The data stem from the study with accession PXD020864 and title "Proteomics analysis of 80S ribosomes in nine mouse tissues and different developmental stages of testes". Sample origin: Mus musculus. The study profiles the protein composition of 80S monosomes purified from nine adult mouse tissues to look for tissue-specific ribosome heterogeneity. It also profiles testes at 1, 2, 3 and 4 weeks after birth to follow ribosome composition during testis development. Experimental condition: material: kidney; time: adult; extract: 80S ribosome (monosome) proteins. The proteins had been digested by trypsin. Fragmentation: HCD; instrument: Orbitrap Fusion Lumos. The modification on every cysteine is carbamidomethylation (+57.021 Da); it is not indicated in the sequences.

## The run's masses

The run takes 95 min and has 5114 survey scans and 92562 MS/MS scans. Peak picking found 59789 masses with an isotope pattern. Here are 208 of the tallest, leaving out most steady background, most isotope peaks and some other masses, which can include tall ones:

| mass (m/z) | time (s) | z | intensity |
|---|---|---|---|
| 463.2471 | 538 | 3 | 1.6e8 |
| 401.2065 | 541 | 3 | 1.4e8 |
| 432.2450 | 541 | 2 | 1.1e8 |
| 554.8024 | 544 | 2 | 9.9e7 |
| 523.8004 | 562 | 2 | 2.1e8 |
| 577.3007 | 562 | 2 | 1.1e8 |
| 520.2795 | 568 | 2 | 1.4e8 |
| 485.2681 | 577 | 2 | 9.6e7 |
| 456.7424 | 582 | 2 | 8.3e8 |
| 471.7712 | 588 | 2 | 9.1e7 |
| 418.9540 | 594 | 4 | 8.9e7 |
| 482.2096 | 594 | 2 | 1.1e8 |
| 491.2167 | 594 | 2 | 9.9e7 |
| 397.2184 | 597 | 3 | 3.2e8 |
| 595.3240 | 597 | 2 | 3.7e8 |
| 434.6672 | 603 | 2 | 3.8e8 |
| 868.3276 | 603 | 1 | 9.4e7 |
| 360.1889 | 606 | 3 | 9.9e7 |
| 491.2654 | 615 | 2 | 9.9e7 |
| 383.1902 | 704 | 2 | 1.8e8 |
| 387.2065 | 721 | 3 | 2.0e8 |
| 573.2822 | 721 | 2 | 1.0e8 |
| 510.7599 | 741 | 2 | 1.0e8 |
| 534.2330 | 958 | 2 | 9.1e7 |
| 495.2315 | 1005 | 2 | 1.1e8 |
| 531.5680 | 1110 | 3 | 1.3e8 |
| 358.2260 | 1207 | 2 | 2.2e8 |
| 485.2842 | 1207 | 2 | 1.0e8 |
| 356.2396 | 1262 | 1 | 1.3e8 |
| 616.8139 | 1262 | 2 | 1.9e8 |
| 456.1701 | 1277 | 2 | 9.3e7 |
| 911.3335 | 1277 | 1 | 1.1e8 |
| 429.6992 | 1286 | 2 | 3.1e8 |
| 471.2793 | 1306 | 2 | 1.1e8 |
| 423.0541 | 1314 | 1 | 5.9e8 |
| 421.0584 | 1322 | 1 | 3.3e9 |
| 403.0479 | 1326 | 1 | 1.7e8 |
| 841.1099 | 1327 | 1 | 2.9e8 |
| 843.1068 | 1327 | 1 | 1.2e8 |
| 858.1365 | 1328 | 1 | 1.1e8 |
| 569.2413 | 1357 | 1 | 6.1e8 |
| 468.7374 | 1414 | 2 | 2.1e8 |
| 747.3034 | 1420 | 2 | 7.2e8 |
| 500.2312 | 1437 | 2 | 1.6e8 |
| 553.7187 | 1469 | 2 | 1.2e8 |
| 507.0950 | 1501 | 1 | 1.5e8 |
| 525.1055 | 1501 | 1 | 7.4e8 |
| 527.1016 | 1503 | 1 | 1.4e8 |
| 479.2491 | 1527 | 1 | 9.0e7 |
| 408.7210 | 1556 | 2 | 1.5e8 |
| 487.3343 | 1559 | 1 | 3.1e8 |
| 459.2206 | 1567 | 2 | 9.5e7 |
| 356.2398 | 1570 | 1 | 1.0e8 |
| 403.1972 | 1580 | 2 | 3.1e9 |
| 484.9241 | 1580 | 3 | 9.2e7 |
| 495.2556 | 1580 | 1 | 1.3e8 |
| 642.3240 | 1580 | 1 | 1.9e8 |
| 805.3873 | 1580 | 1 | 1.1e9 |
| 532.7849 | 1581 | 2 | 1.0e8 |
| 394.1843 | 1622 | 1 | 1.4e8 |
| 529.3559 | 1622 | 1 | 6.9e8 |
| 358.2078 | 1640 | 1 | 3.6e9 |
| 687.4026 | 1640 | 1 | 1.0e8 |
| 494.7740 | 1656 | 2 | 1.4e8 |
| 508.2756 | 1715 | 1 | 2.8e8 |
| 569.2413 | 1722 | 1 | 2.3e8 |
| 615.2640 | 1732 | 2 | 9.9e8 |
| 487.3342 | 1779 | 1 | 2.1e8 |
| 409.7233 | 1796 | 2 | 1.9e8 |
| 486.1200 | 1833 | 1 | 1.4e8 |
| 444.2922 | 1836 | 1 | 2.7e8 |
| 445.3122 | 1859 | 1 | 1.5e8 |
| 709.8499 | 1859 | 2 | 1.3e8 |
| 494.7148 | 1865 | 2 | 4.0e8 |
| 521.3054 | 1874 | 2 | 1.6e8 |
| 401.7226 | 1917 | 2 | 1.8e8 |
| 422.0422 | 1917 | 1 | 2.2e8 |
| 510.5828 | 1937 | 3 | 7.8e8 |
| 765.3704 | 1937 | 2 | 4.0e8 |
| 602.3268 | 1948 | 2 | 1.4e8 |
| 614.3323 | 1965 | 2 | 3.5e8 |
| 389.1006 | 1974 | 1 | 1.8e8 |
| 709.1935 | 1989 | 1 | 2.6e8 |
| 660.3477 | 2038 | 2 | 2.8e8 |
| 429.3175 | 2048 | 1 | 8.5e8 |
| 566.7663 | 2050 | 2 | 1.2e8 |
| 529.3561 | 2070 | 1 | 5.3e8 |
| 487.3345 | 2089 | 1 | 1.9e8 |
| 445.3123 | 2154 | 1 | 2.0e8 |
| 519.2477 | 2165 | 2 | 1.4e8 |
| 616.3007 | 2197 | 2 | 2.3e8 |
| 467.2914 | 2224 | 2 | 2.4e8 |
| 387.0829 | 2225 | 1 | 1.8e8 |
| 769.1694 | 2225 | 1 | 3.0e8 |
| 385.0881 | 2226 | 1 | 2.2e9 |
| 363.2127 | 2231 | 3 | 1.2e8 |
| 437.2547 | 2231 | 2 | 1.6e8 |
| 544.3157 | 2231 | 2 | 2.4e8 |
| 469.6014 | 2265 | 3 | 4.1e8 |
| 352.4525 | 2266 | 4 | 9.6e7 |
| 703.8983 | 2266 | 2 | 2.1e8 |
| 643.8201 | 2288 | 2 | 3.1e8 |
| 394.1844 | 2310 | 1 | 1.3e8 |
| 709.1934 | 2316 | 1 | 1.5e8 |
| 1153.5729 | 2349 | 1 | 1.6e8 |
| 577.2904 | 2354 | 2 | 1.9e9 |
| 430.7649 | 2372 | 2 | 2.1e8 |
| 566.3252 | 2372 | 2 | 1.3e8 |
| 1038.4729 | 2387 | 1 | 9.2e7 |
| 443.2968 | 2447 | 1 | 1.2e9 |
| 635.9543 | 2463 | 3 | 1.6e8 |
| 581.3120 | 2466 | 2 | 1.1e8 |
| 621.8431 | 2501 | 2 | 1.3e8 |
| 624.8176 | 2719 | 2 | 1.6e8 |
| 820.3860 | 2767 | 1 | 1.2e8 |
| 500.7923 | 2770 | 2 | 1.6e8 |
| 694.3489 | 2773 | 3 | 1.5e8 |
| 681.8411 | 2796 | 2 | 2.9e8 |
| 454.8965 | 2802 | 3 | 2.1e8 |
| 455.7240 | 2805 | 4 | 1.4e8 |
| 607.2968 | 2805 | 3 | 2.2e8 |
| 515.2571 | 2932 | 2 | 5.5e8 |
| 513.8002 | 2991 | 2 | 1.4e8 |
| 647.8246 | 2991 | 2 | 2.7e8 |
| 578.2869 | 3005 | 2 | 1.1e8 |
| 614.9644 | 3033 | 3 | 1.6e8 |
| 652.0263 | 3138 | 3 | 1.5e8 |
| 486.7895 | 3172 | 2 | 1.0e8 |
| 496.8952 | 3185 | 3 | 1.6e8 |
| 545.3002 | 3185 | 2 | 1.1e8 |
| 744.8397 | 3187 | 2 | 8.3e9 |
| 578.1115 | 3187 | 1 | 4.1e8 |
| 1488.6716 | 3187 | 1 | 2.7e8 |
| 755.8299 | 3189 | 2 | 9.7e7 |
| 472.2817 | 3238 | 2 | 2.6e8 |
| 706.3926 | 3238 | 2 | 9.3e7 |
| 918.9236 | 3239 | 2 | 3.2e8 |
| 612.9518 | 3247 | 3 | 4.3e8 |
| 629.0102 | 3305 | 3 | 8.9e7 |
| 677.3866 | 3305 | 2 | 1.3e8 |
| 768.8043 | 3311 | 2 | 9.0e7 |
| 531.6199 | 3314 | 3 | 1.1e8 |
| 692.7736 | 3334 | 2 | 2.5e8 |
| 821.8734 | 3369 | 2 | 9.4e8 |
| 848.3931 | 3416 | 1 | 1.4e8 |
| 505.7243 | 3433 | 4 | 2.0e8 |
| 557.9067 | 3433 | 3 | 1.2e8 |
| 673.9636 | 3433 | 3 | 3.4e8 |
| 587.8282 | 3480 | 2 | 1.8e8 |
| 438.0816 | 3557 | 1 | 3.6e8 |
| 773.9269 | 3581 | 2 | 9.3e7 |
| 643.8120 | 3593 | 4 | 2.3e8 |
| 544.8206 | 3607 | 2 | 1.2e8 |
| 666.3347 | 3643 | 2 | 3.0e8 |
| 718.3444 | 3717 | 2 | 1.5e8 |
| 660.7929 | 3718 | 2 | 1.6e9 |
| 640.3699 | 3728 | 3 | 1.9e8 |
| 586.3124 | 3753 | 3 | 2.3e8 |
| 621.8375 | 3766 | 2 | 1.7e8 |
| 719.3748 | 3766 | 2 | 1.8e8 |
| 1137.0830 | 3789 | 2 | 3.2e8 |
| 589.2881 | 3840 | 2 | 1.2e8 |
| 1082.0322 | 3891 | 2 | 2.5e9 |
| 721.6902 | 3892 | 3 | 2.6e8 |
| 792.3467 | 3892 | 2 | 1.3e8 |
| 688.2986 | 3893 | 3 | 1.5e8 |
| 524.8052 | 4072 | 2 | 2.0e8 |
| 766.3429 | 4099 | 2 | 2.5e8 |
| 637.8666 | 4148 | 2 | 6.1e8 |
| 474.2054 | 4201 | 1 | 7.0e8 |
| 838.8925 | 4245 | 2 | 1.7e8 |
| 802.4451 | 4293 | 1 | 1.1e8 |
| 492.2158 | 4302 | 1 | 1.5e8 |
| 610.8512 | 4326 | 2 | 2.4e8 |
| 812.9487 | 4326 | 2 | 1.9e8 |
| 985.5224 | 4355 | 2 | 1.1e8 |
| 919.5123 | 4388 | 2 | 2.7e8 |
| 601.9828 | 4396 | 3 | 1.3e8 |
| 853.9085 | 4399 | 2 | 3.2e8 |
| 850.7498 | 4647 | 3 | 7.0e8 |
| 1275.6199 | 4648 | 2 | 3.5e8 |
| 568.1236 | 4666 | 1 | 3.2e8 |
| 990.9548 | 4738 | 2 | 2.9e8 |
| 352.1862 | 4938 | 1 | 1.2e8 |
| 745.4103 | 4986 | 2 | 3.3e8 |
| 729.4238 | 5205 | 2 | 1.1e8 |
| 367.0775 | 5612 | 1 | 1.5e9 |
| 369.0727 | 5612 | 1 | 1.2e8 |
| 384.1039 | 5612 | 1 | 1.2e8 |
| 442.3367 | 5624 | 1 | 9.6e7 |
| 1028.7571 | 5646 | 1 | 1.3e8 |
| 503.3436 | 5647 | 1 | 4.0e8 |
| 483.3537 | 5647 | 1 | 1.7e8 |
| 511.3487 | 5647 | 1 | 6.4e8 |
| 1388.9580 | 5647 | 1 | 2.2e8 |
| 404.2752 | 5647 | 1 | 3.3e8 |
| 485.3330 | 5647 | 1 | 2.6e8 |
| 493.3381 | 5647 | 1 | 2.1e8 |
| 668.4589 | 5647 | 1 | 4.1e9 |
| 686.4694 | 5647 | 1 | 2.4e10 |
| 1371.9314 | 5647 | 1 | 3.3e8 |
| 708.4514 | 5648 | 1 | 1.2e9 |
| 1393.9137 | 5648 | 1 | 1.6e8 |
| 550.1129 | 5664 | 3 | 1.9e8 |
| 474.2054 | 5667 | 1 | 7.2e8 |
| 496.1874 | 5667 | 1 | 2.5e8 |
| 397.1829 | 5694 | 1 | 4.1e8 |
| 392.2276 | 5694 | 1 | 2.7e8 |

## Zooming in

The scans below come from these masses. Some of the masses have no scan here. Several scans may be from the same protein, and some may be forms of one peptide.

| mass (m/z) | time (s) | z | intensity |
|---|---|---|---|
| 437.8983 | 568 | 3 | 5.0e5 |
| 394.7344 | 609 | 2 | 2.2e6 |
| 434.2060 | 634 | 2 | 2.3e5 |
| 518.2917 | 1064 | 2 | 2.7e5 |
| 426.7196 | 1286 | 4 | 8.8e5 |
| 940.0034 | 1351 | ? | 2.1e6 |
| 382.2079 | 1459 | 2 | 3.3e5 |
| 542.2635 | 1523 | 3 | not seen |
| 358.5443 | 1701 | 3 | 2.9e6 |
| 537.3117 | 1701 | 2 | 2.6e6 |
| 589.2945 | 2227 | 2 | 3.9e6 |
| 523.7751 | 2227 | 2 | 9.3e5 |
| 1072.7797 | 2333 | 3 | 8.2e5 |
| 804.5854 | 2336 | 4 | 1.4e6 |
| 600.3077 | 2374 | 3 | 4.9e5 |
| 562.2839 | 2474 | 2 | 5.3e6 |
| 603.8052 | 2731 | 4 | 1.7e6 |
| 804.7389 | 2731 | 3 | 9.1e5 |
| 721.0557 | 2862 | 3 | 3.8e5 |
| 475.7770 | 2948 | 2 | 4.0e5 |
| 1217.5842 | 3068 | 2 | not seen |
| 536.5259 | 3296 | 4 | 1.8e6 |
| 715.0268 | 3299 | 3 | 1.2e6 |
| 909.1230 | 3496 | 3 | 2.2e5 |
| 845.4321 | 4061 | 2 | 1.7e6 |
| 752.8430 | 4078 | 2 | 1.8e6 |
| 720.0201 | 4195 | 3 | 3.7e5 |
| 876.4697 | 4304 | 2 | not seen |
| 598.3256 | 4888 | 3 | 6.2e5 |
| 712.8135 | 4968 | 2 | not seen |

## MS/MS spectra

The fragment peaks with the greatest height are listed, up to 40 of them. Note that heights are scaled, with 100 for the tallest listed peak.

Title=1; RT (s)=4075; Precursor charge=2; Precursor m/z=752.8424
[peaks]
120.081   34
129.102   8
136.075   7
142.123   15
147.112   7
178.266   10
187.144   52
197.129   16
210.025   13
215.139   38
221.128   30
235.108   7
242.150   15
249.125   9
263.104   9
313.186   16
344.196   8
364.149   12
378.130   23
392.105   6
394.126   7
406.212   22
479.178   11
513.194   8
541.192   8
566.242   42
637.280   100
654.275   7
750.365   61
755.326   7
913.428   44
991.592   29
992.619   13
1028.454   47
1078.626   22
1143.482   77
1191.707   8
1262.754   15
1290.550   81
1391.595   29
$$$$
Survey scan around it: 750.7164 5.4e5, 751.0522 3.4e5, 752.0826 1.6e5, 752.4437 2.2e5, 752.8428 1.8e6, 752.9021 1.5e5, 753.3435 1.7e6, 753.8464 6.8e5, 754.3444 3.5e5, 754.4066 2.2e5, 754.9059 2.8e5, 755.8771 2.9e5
Identified fragments: 147.11 = y1+ +K | 406.21 = y3+ +CV | 566.24 = y4+ +C | 637.28 = y5+ +A | 750.37 = y6+ +I | 913.43 = y7+ +Y | 1028.45 = y8+ +D | 1143.48 = y9+ +D | 1290.55 = y10+ +F | 1391.60 = y11+ +T | 215.14 = b2+ +IT | 755.33 = b6+ | 129.10 = y1-H2O+ | 197.13 = b2-H2O+ | 344.20 = b3-H2O+ | 187.14 = a2+ | 221.13 = int. TF-CO | 235.11 = int. FD-CO | 249.13 = int. TF | 263.10 = int. FD | 364.15 = int. TFD | 378.13 = int. FDD | 392.11 = int. ACC | 394.13 = int. DDY | 479.18 = int. TFDD | 541.19 = int. FDDY | 120.08 = Imm-F | 136.08 = Imm-Y
Sequence: ITFDDYIACCVK (confidence 99%)
Source protein: Sorcin (Sri, Q6P069)
Probable co-eluting peptide: LQALSPELLAPVPR, 2+, precursor 752.45. Ions: 242.15 = b2+ | 313.19 = b3+ | 991.59 = y9+ | 1078.63 = y10+ | 1191.71 = y11+ | 1262.75 = y12+

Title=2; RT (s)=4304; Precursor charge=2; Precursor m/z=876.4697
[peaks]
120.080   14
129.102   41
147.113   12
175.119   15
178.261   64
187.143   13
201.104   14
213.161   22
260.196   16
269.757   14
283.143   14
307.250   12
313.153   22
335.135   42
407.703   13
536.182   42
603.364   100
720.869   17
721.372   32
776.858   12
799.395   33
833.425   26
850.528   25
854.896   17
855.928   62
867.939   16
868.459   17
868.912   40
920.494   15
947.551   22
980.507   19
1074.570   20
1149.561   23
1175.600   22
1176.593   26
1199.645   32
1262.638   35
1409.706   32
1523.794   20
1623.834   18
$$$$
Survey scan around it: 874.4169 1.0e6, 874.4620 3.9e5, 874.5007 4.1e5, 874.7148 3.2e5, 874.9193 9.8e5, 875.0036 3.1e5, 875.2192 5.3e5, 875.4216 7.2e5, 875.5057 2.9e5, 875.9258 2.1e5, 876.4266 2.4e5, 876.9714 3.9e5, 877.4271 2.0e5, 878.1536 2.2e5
Identified fragments: 175.12 = y1+ +R | 603.36 = y5+ | 1074.57 = y9+ | 1175.60 = y10+ +T | 1262.64 = y11+ +S | 1409.71 = y12+ +F | 1623.83 = y14+ +TI | 920.49 = b8+ | 1149.56 = b10+ +ND | 120.08 = Imm-F | 1176.59 = y10+ isotope
Sequence: KTIFSTLENDPLFAR (confidence 99%)
Source protein: Peroxisomal acyl-coenzyme A oxidase 3 (Acox3, Q9EPL9)

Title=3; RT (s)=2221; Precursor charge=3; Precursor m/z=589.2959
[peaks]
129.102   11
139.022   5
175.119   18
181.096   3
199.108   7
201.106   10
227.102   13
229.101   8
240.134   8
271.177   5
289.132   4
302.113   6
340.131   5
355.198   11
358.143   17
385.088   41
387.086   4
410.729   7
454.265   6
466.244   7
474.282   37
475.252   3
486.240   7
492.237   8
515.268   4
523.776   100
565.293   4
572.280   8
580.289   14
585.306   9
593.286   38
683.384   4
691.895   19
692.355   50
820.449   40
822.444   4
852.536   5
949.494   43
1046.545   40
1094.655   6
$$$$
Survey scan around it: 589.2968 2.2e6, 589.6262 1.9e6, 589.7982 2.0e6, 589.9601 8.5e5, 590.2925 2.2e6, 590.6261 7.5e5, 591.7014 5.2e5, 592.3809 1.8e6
Identified fragments: 175.12 = y1+ +R | 492.24 = y3+ +WM | 593.29 = y4+ +T | 692.36 = y5+ +V | 820.45 = y6+ +K | 410.73 = y6++ | 949.49 = y7+ +E | 475.25 = y7++ | 1046.55 = y8+ +P | 523.78 = y8++ | 289.13 = y2-NH3+ | 466.24 = y7-H2O++ | 515.27 = y8-NH3++ | 199.11 = int. PE-CO | 227.10 = int. PE | 355.20 = int. PEK | 454.27 = int. PEKV
Sequence: GTANARM[Oxidation]PEKVTWMR with an M+2 precursor (confidence 98%)
Source protein: Large ribosomal subunit protein eL19 (Rpl19, P84099)

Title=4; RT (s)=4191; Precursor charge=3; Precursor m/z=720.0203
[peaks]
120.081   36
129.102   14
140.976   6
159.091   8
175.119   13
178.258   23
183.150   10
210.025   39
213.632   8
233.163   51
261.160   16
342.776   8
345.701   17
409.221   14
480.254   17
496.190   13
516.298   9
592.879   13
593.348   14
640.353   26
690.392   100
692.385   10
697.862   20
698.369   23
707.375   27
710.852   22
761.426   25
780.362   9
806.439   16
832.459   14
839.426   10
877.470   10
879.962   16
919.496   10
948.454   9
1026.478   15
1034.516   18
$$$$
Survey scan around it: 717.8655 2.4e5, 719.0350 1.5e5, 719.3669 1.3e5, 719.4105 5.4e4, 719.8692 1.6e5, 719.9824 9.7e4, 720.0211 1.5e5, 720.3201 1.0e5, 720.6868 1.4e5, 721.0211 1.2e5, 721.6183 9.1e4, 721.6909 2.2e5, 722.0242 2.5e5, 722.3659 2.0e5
Identified fragments: 175.12 = y1+ +R | 409.22 = y3+ +AY | 480.25 = y4+ +A | 593.35 = y5+ +L | 690.39 = y6+ +P | 345.70 = y6++ | 761.43 = y7+ +A | 832.46 = y8+ +A | 919.50 = y9+ +S | 1034.52 = y10+ +D | 261.16 = b2+ +FL | 233.16 = a2+ | 120.08 = Imm-F | 159.09 = Imm-W
Sequence: FLGSSKADWMDSAAPLAAYR with an M+1 precursor (confidence 99%)
Source protein: Peroxisomal acyl-coenzyme A oxidase 3 (Acox3, Q9EPL9)

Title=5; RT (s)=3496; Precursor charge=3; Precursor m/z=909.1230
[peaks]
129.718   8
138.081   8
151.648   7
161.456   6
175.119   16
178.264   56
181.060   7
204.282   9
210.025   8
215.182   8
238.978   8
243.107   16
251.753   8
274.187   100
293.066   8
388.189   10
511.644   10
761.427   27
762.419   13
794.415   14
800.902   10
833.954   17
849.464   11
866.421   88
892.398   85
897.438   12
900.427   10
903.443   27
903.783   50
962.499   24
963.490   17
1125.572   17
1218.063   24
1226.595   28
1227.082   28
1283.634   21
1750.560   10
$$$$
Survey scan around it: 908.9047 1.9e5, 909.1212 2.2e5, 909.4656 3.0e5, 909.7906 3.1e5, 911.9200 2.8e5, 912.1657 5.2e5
Identified fragments: 175.12 = y1+ +R | 274.19 = y2+ +V | 761.43 = y6+ | 962.50 = y8+ +NS | 1125.57 = y9+ +Y | 1226.60 = y10+ +T | 1283.63 = y11+ +G | 243.11 = b2+ +QN | 800.90 = b15++ | 1218.06 = b22-NH3++ | 903.44 = p-NH3+++ | 903.78 = p-NH3+++ isotope
Sequence: QNLLDRTGNITSEGTYNSPFKDVR (confidence 90%)
Source protein: Peroxisomal acyl-coenzyme A oxidase 3 (Acox3, Q9EPL9)

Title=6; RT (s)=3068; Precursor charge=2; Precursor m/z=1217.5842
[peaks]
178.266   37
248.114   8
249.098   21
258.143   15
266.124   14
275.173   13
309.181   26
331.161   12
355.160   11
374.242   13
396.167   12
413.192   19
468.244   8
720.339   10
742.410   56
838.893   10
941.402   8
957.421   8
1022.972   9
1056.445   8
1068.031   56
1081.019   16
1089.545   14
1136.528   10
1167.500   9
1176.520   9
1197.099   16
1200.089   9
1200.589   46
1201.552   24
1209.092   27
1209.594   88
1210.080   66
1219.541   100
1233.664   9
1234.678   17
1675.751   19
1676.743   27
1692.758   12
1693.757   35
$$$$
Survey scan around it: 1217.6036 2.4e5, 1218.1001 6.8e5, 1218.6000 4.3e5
Identified fragments: 275.17 = y2+ +QK | 742.41 = y6+ | 266.12 = b2+ +QH | 413.19 = b3+ +F | 1692.76 = b15+ | 258.14 = y2-NH3+ | 248.11 = b2-H2O+ | 249.10 = b2-NH3+ | 396.17 = b3-NH3+ | 355.16 = int. PQE | 468.24 = int. PQEL
Sequence: QHFISFDSDRSGTVDPQELQK (confidence 60%)
Source protein: Sorcin (Sri, Q6P069), if the peptide is right

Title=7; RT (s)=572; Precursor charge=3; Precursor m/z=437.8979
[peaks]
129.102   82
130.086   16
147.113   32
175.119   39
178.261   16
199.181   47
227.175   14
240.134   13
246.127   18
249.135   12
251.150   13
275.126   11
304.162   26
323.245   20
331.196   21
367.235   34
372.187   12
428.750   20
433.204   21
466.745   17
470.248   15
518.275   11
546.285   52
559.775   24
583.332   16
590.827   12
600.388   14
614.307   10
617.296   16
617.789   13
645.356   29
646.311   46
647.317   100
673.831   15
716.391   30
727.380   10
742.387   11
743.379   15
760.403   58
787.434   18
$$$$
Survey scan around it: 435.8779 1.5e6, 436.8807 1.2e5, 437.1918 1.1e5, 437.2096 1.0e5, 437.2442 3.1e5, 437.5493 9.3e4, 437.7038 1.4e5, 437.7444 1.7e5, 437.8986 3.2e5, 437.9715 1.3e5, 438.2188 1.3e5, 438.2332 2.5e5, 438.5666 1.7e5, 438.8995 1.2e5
Identified fragments: 175.12 = y1+ +R | 304.16 = y2+ +E | 433.20 = y3+ +E | 546.29 = y4+ +L | 645.36 = y5+ +V | 716.39 = y6+ +A | 787.43 = y7+ +A | 590.83 = y10++ +KQH
Sequence: MKQHAAVLEER (confidence 99%)
Source protein: Bifunctional 3'-phosphoadenosine 5'-phosphosulfate synthase 2 (Papss2, O88428)

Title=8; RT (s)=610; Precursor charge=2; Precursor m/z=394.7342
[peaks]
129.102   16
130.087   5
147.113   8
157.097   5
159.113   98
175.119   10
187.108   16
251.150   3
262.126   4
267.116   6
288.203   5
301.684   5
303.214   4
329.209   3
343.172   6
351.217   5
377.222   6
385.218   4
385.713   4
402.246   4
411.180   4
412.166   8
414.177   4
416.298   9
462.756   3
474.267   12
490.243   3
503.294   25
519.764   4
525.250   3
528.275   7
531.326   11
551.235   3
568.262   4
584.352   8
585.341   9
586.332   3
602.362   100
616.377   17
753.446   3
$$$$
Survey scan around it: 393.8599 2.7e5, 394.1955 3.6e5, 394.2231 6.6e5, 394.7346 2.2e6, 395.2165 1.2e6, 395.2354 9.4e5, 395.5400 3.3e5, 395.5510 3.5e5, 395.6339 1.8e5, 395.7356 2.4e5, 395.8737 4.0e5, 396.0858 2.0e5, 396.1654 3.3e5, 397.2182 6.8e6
Identified fragments: 147.11 = y1+ +K | 416.30 = y3+ +RL | 531.33 = y4+ +D | 602.36 = y5+ +A | 301.68 = y5++ | 351.22 = y6++ +V | 187.11 = b2+ +SV | 129.10 = y1-H2O+ | 130.09 = y1-NH3+ | 584.35 = y5-H2O+ | 585.34 = y5-NH3+ | 159.11 = a2+ | 343.17 = int. ADR | 385.22 = int. DRL
Sequence: SVADRLK (confidence 85%)
Source protein: Peroxisomal acyl-coenzyme A oxidase 3 (Acox3, Q9EPL9)
Probable co-eluting peptide: KMGNHLTNLR, 3+, precursor 395.22. Ions: 175.12 = y1+ | 288.20 = y2+ | 402.25 = y3+ | 503.29 = y4+ | 568.26 = b5+ | 616.38 = y5+

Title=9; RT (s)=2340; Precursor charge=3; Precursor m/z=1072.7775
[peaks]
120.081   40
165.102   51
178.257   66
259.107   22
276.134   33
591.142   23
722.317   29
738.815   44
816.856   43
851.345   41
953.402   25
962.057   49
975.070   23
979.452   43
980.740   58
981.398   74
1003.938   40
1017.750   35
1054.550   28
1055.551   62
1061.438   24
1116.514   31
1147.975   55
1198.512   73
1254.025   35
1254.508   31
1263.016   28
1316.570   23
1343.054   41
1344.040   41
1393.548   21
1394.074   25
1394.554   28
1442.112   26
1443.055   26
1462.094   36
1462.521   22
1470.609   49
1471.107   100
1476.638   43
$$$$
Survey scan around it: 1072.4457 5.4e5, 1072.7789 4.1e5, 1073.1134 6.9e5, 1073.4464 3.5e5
Identified fragments: 722.32 = y5+ | 851.35 = y6+ +E | 979.45 = y7+ +K | 1116.51 = y8+ +H | 1316.57 = y10+ +AE | 1476.64 = y11+ +C | 738.82 = y11++ | 816.86 = y13++ +GV | 953.40 = y15++ +CL | 1003.94 = y16++ +T | 1147.98 = y18++ +CQ | 1198.51 = y19++ +T | 1263.02 = y20++ +E | 1343.05 = y21++ +C | 1393.55 = y22++ +T | 1442.11 = y23++ +P | 1470.61 = y24++ +G | 980.74 = y24+++ | 276.13 = b2+ +FQ | 1254.03 = y20-H2O++ | 1254.51 = y20-NH3++ | 1462.09 = y24-NH3++ | 259.11 = b2-NH3+ | 120.08 = Imm-F | 1471.11 = y24++ isotope
Sequence: FQGPTCETCQTCLGVCAEHKECVQCR with an M+1 precursor (confidence 99%)
Source protein: Integrin beta-1 (Itgb1, P09055)

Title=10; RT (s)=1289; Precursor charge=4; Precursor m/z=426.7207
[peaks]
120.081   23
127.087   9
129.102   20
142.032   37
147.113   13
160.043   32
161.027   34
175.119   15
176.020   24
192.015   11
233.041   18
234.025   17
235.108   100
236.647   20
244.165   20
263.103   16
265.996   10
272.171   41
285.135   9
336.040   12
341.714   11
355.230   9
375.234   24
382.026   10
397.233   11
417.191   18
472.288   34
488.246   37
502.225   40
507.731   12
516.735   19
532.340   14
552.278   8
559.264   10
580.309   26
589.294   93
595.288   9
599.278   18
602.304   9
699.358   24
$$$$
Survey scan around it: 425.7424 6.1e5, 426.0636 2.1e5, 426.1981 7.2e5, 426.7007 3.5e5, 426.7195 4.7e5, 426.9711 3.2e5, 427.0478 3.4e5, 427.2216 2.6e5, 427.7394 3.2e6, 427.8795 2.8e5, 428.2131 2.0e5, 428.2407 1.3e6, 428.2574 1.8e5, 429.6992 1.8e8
Identified fragments: 175.12 = y1+ +R | 375.23 = y3+ +SL | 472.29 = y4+ +P | 236.65 = y4++ | 285.14 = b2+ +FH | 516.74 = b9++ | 507.73 = b9-H2O++ | 120.08 = Imm-F
Sequence: FHEHIHSSGLSPSLR (confidence 90%)
Source protein: Peroxisomal acyl-coenzyme A oxidase 3 (Acox3, Q9EPL9)

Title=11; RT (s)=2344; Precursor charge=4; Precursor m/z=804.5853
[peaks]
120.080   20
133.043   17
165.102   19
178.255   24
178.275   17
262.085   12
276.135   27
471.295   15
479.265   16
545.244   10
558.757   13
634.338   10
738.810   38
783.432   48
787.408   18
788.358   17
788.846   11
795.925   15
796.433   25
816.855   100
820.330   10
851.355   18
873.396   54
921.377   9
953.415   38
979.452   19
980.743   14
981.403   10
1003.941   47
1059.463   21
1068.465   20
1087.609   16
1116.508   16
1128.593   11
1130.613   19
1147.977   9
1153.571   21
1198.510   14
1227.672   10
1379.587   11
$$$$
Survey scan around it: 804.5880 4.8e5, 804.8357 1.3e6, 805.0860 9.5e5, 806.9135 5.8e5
Identified fragments: 851.36 = y6+ | 979.45 = y7+ +K | 1116.51 = y8+ +H | 558.76 = y8++ | 738.81 = y11++ +CAE | 788.36 = y12++ +V | 816.86 = y13++ +G | 873.40 = y14++ +L | 953.42 = y15++ +C | 1003.94 = y16++ +T | 1147.98 = y18++ +CQ | 1198.51 = y19++ +T | 980.74 = y24+++ | 276.14 = b2+ +FQ | 820.33 = b7+ | 921.38 = b8+ +T | 545.24 = y4-NH3+ | 1059.46 = y17-NH3++ | 262.09 = int. TC | 120.08 = Imm-F | 133.04 = Imm-C(cam)
Sequence: FQGPTCETCQTCLGVCAEHKECVQCR (confidence 90%)
Source protein: Integrin beta-1 (Itgb1, P09055)

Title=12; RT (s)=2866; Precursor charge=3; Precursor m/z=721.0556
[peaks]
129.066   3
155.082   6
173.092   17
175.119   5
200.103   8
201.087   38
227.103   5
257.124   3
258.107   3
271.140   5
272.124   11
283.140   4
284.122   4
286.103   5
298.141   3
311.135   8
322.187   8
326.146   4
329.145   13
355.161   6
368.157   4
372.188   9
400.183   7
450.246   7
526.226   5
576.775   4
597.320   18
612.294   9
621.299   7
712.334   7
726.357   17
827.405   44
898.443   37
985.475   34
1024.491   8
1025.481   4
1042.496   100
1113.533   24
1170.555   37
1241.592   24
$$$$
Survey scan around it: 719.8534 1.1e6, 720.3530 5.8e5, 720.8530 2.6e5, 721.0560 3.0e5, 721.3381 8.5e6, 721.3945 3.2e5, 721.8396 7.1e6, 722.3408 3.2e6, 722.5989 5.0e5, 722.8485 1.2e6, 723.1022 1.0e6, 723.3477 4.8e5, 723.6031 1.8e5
Identified fragments: none made
Sequence: unassigned

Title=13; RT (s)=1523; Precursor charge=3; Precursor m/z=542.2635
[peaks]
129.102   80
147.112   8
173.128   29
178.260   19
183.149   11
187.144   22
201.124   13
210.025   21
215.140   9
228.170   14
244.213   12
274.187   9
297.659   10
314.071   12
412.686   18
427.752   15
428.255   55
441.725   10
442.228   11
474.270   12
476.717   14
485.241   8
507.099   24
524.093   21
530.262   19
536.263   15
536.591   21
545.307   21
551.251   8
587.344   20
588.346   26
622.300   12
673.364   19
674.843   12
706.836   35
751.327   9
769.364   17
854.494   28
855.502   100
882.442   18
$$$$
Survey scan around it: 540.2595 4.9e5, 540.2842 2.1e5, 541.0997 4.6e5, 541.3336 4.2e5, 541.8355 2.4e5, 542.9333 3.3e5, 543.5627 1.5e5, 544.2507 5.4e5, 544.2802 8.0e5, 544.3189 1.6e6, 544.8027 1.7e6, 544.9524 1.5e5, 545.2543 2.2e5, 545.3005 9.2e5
Identified fragments: 474.27 = y4+ | 545.31 = y5+ +A | 673.36 = y6+ +Q | 485.24 = b4+ | 622.30 = b5+ +H | 412.69 = b7++ +SD | 476.72 = b8++ +Q | 129.10 = a1+ | 536.26 = p-H2O+++ | 536.59 = p-NH3+++ | 442.23 = int. QAEL
Sequence: [Carbamyl]-LRGDHSDQQAELGR (confidence 35%)
Source protein: Peroxisomal acyl-coenzyme A oxidase 3 (Acox3, Q9EPL9), if the peptide is right

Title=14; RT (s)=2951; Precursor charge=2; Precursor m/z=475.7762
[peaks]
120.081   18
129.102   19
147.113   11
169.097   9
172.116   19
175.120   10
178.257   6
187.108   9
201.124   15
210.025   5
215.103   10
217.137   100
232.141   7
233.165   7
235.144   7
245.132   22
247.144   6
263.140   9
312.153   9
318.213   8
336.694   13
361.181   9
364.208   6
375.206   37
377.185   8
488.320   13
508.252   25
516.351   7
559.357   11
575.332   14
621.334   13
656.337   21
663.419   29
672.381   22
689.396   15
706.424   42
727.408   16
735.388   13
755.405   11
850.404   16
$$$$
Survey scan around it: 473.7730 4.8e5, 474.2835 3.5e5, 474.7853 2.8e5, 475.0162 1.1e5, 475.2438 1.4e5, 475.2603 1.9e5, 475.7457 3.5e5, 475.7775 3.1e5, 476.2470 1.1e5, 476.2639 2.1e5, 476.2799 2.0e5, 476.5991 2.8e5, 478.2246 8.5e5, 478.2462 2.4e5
Identified fragments: 147.11 = y1+ +K | 318.21 = y2+ +K[Carbamyl] | 488.32 = y4+ +GI | 559.36 = y5+ +A | 706.42 = y6+ +F | 245.13 = b2+ +MI | 129.10 = y1-H2O+ | 689.40 = y6-NH3+ | 217.14 = a2+ | 364.21 = a3+ | 120.08 = Imm-F
Sequence: MIFAGIK[Carbamyl]K (confidence 90%)
Source protein: Cytochrome c, somatic (Cycs, P62897) (or a close relative)

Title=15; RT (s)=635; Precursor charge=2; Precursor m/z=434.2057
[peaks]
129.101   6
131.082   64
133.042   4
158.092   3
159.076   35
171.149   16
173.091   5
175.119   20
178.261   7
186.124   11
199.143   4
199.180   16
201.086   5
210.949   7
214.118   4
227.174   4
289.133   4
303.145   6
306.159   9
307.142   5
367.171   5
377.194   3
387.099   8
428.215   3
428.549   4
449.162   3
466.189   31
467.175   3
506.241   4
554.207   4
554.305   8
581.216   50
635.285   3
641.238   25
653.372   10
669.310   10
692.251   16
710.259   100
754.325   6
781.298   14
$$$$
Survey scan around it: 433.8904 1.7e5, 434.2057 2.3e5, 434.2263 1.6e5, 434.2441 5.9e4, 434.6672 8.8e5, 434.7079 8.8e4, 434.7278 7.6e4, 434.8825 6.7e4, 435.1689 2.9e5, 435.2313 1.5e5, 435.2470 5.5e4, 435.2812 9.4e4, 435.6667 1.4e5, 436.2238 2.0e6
Identified fragments: 307.14 = y2+ +CK | 467.18 = y3+ +C | 554.21 = y4+ +S | 641.24 = y5+ +S | 754.33 = y6+ +L | 227.17 = b2+ +LL | 129.10 = y1-H2O+ | 289.13 = y2-H2O+ | 449.16 = y3-H2O+ | 199.18 = a2+ | 133.04 = Imm-C(cam)
Sequence: LLSSCCK (confidence 60%); alternatively ILSSCCK (confidence 30%)
Mass alone cannot separate the I and L versions.
Source protein: Syntaxin-binding protein 3 (Stxbp3, Q60770) (or a close relative)

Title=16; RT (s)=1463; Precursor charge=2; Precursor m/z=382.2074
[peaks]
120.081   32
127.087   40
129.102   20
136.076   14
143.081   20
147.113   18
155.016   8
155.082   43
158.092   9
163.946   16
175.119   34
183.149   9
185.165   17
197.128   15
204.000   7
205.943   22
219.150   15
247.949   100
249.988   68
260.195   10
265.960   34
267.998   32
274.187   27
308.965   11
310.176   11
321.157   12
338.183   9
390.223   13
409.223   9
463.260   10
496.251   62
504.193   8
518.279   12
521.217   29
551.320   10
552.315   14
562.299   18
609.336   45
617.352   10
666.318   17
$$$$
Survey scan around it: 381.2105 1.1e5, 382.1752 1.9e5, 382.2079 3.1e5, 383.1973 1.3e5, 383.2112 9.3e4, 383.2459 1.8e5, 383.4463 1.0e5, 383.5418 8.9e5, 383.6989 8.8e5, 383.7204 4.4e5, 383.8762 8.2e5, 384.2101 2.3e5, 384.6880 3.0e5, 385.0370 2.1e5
Identified fragments: 175.12 = y1+ +R | 338.18 = y2+ +Y | 409.22 = y3+ +A | 496.25 = y4+ +S | 609.34 = y5+ +L | 155.08 = b2+ +GP | 158.09 = y1-NH3+ | 321.16 = y2-NH3+ | 127.09 = a2+ | 136.08 = Imm-Y
Sequence: GPLSAYR (confidence 99%)
Source protein: Peroxisomal acyl-coenzyme A oxidase 3 (Acox3, Q9EPL9)

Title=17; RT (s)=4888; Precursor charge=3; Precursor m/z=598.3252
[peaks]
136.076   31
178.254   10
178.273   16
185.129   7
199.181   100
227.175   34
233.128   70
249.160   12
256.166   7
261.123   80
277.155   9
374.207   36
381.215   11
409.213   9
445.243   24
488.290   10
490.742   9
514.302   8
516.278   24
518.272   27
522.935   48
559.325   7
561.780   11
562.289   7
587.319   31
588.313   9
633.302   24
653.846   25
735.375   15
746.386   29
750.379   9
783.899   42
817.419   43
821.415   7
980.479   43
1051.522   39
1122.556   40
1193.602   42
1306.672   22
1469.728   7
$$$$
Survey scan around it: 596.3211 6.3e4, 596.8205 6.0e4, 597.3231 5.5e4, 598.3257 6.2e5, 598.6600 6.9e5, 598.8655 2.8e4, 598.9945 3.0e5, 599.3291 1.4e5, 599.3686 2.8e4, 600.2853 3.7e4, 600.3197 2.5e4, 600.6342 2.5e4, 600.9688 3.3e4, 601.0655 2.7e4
Identified fragments: 381.22 = y3+ +FSK | 518.27 = y4+ +H | 633.30 = y5+ +D | 746.39 = y6+ +L | 817.42 = y7+ +A | 409.21 = y7++ | 980.48 = y8+ +Y | 490.74 = y8++ | 1051.52 = y9+ +A | 1122.56 = y10+ +A | 561.78 = y10++ | 1193.60 = y11+ +A | 1306.67 = y12+ +L | 653.85 = y12++ | 1469.73 = y13+ +Y | 735.38 = y13++ | 783.90 = y14++ +P | 522.94 = y14+++ | 227.18 = b2+ +IL | 199.18 = a2+ | 185.13 = int. LA | 233.13 = int. PY-CO | 249.16 = int. YL-CO | 256.17 = int. LAA | 261.12 = int. PY | 277.16 = int. YL | 374.21 = int. LPY | 445.24 = int. PYLA | 516.28 = int. PYLAA | 587.32 = int. PYLAAA | 136.08 = Imm-Y
Sequence: ILPYLAAAYALDHFSK (confidence 99%)
Source protein: Peroxisomal acyl-coenzyme A oxidase 3 (Acox3, Q9EPL9)

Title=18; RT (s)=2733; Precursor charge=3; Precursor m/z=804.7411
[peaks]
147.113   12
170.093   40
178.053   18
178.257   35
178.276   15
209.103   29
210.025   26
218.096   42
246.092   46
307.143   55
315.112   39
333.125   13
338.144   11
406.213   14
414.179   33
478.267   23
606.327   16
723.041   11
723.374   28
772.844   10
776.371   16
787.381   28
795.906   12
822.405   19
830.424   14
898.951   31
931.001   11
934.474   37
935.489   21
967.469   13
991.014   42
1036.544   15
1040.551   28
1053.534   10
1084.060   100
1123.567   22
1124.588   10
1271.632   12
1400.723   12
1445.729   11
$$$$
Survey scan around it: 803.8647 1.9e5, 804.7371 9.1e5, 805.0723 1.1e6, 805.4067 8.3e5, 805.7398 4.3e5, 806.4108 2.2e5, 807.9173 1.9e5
Identified fragments: 147.11 = y1+ +K | 307.14 = y2+ +C | 406.21 = y3+ +V | 606.33 = y5+ +SL | 822.41 = y7+ +TD | 935.49 = y8+ +L | 1036.54 = y9+ +T | 1123.57 = y10+ +S | 1445.73 = y13+ +HGK | 723.37 = y13++ | 830.42 = y15++ +VD | 898.95 = y16++ +H | 934.47 = y17++ +A | 991.01 = y18++ +I | 1040.55 = y19++ +V | 1084.06 = y20++ +S | 723.04 = y20+++ | 246.09 = b2+ +NM | 333.13 = b3+ +S | 967.47 = b9+ | 795.91 = b15++ | 1053.53 = b20++ | 315.11 = b3-H2O+ | 414.18 = b4-H2O+ | 1271.63 = b12-H2O+ | 787.38 = b15-NH3++ | 218.10 = a2+ | 209.10 = int. AH
Sequence: NMSVIAHVDHGKSTLTDSLVCK (confidence 99%)
Source protein: Elongation factor 2 (Eef2, P58252)

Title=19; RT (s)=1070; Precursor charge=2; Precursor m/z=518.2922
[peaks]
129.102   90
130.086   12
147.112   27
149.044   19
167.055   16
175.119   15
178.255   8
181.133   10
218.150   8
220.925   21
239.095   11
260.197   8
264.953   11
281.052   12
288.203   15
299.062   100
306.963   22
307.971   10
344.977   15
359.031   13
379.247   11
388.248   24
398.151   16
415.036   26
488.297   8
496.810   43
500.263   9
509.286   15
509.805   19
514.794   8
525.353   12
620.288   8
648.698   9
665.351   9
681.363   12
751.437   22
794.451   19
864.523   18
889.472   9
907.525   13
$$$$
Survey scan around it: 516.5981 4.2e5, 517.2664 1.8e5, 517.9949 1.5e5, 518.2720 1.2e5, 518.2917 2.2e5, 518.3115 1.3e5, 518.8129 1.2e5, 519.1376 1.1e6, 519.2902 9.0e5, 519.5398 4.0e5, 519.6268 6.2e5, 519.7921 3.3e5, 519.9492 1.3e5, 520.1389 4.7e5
Identified fragments: 147.11 = y1+ +K | 260.20 = y2+ +L | 525.35 = y4+ +HK | 388.25 = y6++ +HI | 398.15 = b3+ +MEH | 889.47 = b7+ | 129.10 = y1-H2O+ | 130.09 = y1-NH3+ | 509.29 = p-H2O++
Sequence: MEHIHKLK (confidence 99%)
Source protein: Large ribosomal subunit protein eL19 (Rpl19, P84099)

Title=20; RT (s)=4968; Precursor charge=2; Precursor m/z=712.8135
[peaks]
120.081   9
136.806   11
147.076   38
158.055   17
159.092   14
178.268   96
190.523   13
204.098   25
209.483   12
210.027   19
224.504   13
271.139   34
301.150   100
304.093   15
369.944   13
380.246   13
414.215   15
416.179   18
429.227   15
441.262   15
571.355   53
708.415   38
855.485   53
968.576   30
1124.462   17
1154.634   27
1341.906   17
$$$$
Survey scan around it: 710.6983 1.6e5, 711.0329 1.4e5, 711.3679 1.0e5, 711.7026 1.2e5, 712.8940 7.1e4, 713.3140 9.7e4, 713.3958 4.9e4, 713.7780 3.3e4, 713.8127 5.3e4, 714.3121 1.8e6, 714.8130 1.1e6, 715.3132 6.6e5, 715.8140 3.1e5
Identified fragments: 147.08 = y1+ +Q | 204.10 = y2+ +G | 301.15 = y3+ +P | 416.18 = y4+ +D | 1124.46 = b10+ | 120.08 = Imm-F
Sequence: MFGSNLDLMDPGQ (confidence 90%)
Source protein: cAMP-dependent protein kinase type II-alpha regulatory subunit (Prkar2a, P12367)

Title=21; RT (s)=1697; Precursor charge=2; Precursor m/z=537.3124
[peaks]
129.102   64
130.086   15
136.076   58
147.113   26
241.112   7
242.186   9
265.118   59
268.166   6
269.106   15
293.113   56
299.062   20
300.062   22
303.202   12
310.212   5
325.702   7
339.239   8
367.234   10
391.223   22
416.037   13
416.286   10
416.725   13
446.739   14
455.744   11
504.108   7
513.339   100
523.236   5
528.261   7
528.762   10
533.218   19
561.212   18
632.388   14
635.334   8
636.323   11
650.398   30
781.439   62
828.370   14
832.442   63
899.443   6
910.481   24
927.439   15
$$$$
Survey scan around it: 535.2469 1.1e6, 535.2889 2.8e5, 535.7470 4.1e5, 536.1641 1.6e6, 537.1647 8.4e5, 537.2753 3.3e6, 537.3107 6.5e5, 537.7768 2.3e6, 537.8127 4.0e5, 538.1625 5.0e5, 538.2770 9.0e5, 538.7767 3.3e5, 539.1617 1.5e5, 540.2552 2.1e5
Identified fragments: 147.11 = y1+ +K | 523.24 = y4+ +MMN | 636.32 = y5+ +L | 832.44 = y7+ +PV | 416.73 = y7++ | 242.19 = b2+ +IK | 339.24 = b3+ +P | 129.10 = y1-H2O+ | 130.09 = y1-NH3+ | 910.48 = b8-NH3+ | 455.74 = b8-NH3++ | 310.21 = int. PVL
Sequence: IKPVLMMNK (confidence 99%)
Source protein: Elongation factor 2 (Eef2, P58252)

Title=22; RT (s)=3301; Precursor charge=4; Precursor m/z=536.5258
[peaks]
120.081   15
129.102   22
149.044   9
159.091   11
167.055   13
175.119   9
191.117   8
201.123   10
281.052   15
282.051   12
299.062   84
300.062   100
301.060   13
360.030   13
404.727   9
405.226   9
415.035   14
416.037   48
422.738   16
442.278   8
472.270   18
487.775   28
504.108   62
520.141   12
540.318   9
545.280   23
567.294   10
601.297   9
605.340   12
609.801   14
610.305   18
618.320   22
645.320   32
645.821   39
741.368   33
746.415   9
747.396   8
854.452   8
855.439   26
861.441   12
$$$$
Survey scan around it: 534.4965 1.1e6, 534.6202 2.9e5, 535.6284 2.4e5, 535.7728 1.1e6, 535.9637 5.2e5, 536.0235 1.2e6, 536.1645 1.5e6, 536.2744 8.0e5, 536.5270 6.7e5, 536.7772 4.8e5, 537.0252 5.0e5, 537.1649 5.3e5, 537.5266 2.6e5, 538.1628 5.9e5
Identified fragments: 175.12 = y1+ +R | 618.32 = y6+ | 746.42 = y7+ +K | 861.44 = y8+ +D | 545.28 = y10++ +DI | 609.80 = y11++ +E | 645.32 = y12++ +A | 472.27 = b4+ | 741.37 = b7+ +PDG | 854.45 = b8+ +L | 601.30 = y6-NH3+ | 120.08 = Imm-F | 610.31 = y11++ isotope | 645.82 = y12++ isotope
Sequence: ARPFPDGLAEDIDKGEVSAR (confidence 99%)
Source protein: Elongation factor 2 (Eef2, P58252)

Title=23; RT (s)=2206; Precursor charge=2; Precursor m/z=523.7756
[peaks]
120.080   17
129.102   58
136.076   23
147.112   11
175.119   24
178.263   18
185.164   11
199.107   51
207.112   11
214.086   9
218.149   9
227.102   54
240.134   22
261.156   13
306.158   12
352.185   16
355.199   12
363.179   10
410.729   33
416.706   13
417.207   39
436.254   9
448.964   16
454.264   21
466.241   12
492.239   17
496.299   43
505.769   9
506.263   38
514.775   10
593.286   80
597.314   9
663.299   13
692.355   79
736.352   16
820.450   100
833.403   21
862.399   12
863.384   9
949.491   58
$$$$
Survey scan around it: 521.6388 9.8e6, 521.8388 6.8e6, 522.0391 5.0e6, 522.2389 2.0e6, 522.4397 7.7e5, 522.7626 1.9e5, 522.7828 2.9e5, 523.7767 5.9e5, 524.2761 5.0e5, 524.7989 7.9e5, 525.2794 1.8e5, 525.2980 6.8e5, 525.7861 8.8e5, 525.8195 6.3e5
Identified fragments: 175.12 = y1+ +R | 306.16 = y2+ +M | 492.24 = y3+ +W | 593.29 = y4+ +T | 692.36 = y5+ +V | 820.45 = y6+ +K | 410.73 = y6++ | 949.49 = y7+ +E | 227.10 = b2+ +PE | 355.20 = b3+ +K | 454.26 = b4+ +V | 466.24 = y7-H2O++ | 436.25 = b4-H2O+ | 199.11 = a2+ | 514.78 = p-H2O++
Sequence: PEKVTWMR (confidence 99%)
Source protein: Large ribosomal subunit protein eL19 (Rpl19, P84099)

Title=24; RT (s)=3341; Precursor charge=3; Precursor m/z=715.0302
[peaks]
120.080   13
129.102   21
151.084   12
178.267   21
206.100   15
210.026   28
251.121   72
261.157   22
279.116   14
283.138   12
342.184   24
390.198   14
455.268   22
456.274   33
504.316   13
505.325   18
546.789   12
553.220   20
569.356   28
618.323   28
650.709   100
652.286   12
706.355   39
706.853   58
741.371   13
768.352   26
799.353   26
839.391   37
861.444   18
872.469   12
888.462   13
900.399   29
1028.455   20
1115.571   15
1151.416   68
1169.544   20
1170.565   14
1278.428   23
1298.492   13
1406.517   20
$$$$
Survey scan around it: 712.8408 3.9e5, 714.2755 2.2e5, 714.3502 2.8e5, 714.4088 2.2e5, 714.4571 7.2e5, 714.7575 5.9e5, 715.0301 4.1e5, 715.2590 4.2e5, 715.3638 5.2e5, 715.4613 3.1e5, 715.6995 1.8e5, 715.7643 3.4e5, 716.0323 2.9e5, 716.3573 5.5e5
Same neutral mass as scan 22, in a different charge state. The peaks in common include scan 22's b7+, y6+ and y8+.
Identified fragments: 618.32 = y6+ | 861.44 = y8+ +DK | 741.37 = b7+ | 1169.54 = b11+ | 120.08 = Imm-F
Sequence: ARPFPDGLAEDIDKGEVSAR (confidence 60%)
Source protein: Elongation factor 2 (Eef2, P58252), if the peptide is right

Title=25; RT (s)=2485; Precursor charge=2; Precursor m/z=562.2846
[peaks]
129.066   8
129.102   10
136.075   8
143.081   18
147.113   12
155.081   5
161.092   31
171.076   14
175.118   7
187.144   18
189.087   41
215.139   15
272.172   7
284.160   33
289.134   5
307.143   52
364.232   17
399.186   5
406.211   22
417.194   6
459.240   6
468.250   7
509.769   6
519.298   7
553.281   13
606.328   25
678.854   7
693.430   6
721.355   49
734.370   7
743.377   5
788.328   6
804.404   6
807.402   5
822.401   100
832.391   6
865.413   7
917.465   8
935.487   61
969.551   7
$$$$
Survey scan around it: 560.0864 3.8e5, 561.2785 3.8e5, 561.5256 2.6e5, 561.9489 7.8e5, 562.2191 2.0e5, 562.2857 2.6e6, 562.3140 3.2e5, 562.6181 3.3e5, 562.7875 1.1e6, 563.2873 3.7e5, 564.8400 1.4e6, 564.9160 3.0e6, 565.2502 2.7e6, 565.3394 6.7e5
Against scan 18, the neutral mass is about 1288.65 Da lighter. Recurring here: that scan's y1+, y2+, y3+, y5+, y7+ and y8+.
Identified fragments: 147.11 = y1+ +K | 307.14 = y2+ +C | 406.21 = y3+ +V | 519.30 = y4+ +L | 606.33 = y5+ +S | 721.36 = y6+ +D | 822.40 = y7+ +T | 935.49 = y8+ +L | 468.25 = y8++ | 189.09 = b2+ +ST | 129.10 = y1-H2O+ | 289.13 = y2-H2O+ | 459.24 = y8-H2O++ | 509.77 = y9-H2O++ | 171.08 = b2-H2O+ | 284.16 = b3-H2O+ | 161.09 = a2+ | 553.28 = p-H2O++ | 187.14 = int. TL-CO | 215.14 = int. TL
Sequence: STLTDSLVCK (confidence 99%)
Source protein: Elongation factor 2 (Eef2, P58252)

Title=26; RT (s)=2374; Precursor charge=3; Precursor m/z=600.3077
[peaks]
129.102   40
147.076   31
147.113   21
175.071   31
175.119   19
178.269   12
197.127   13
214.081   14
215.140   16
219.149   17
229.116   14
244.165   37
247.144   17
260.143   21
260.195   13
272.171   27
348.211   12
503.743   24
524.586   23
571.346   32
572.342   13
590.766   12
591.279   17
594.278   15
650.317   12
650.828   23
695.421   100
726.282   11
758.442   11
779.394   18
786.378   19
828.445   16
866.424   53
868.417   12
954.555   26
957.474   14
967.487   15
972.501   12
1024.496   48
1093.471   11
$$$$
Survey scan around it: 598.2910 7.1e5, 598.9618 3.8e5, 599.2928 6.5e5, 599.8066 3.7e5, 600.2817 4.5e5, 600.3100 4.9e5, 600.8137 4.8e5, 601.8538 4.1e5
Identified fragments: 175.12 = y1+ +R | 1093.47 = y9+ | 786.38 = y13++ | 524.59 = y13+++
Sequence: LIHNVKIEDDSDMIR with an M+1 precursor (confidence 50%)
Source protein: Syntaxin-binding protein 3 (Stxbp3, Q60770), if the peptide is right

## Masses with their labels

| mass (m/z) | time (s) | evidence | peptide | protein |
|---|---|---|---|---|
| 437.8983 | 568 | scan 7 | MKQHAAVLEER | Papss2 |
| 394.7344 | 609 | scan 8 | SVADRLK | Acox3 |
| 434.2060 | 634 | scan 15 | LLSSCCK (I or L uncertain) | Stxbp3 (or a close relative) |
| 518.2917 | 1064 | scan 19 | MEHIHKLK | Rpl19 |
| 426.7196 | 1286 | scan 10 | FHEHIHSSGLSPSLR | Acox3 |
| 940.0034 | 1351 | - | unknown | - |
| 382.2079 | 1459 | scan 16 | GPLSAYR | Acox3 |
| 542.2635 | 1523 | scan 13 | [Carbamyl]-LRGDHSDQQAELGR (only a guess) | Acox3, if the peptide is right |
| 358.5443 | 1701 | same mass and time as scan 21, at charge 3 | IKPVLMMNK | Eef2 |
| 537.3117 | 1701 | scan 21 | IKPVLMMNK | Eef2 |
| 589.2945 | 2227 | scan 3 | GTANARM[Oxidation]PEKVTWMR with an M+2 precursor | Rpl19 |
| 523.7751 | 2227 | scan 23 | PEKVTWMR | Rpl19 |
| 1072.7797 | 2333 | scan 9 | FQGPTCETCQTCLGVCAEHKECVQCR with an M+1 precursor | Itgb1 |
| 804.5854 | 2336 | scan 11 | FQGPTCETCQTCLGVCAEHKECVQCR | Itgb1 |
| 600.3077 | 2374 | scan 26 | LIHNVKIEDDSDMIR with an M+1 precursor (uncertain) | Stxbp3, if the peptide is right |
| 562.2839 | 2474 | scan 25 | STLTDSLVCK | Eef2 |
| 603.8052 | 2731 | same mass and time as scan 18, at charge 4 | NMSVIAHVDHGKSTLTDSLVCK | Eef2 |
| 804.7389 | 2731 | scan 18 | NMSVIAHVDHGKSTLTDSLVCK | Eef2 |
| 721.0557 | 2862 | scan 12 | unknown | - |
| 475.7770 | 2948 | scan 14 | MIFAGIK[Carbamyl]K | Cycs (or a close relative) |
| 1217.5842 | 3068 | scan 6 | QHFISFDSDRSGTVDPQELQK (uncertain) | Sri, if the peptide is right |
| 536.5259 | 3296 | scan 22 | ARPFPDGLAEDIDKGEVSAR | Eef2 |
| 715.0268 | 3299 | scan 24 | ARPFPDGLAEDIDKGEVSAR (uncertain) | Eef2, if the peptide is right |
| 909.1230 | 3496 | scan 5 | QNLLDRTGNITSEGTYNSPFKDVR | Acox3 |
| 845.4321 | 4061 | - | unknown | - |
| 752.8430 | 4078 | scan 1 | ITFDDYIACCVK | Sri |
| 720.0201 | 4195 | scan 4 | FLGSSKADWMDSAAPLAAYR with an M+1 precursor | Acox3 |
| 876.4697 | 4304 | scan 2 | KTIFSTLENDPLFAR | Acox3 |
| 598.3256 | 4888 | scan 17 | ILPYLAAAYALDHFSK | Acox3 |
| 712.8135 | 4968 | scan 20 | MFGSNLDLMDPGQ | Prkar2a |

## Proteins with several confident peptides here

- Scans 2, 4, 5, 8, 10, 16 and 17: 7 peptides of Peroxisomal acyl-coenzyme A oxidase 3 (Acox3, Q9EPL9). These scans cover residues 19-25, 49-63, 271-294, 356-371, 500-519, 571-585 and 691-697 of its 700 residues. Scan 13 may belong here too.
- Scans 3, 19 and 23: 3 peptides of Large ribosomal subunit protein eL19 (Rpl19, P84099). These scans cover residues 83-97 and 139-146 of its 196 residues.
- Scans 18, 21, 22 and 25: 4 peptides of Elongation factor 2 (Eef2, P58252). These scans cover residues 21-42, 151-159 and 606-625 of its 858 residues. Scan 24 may belong here too.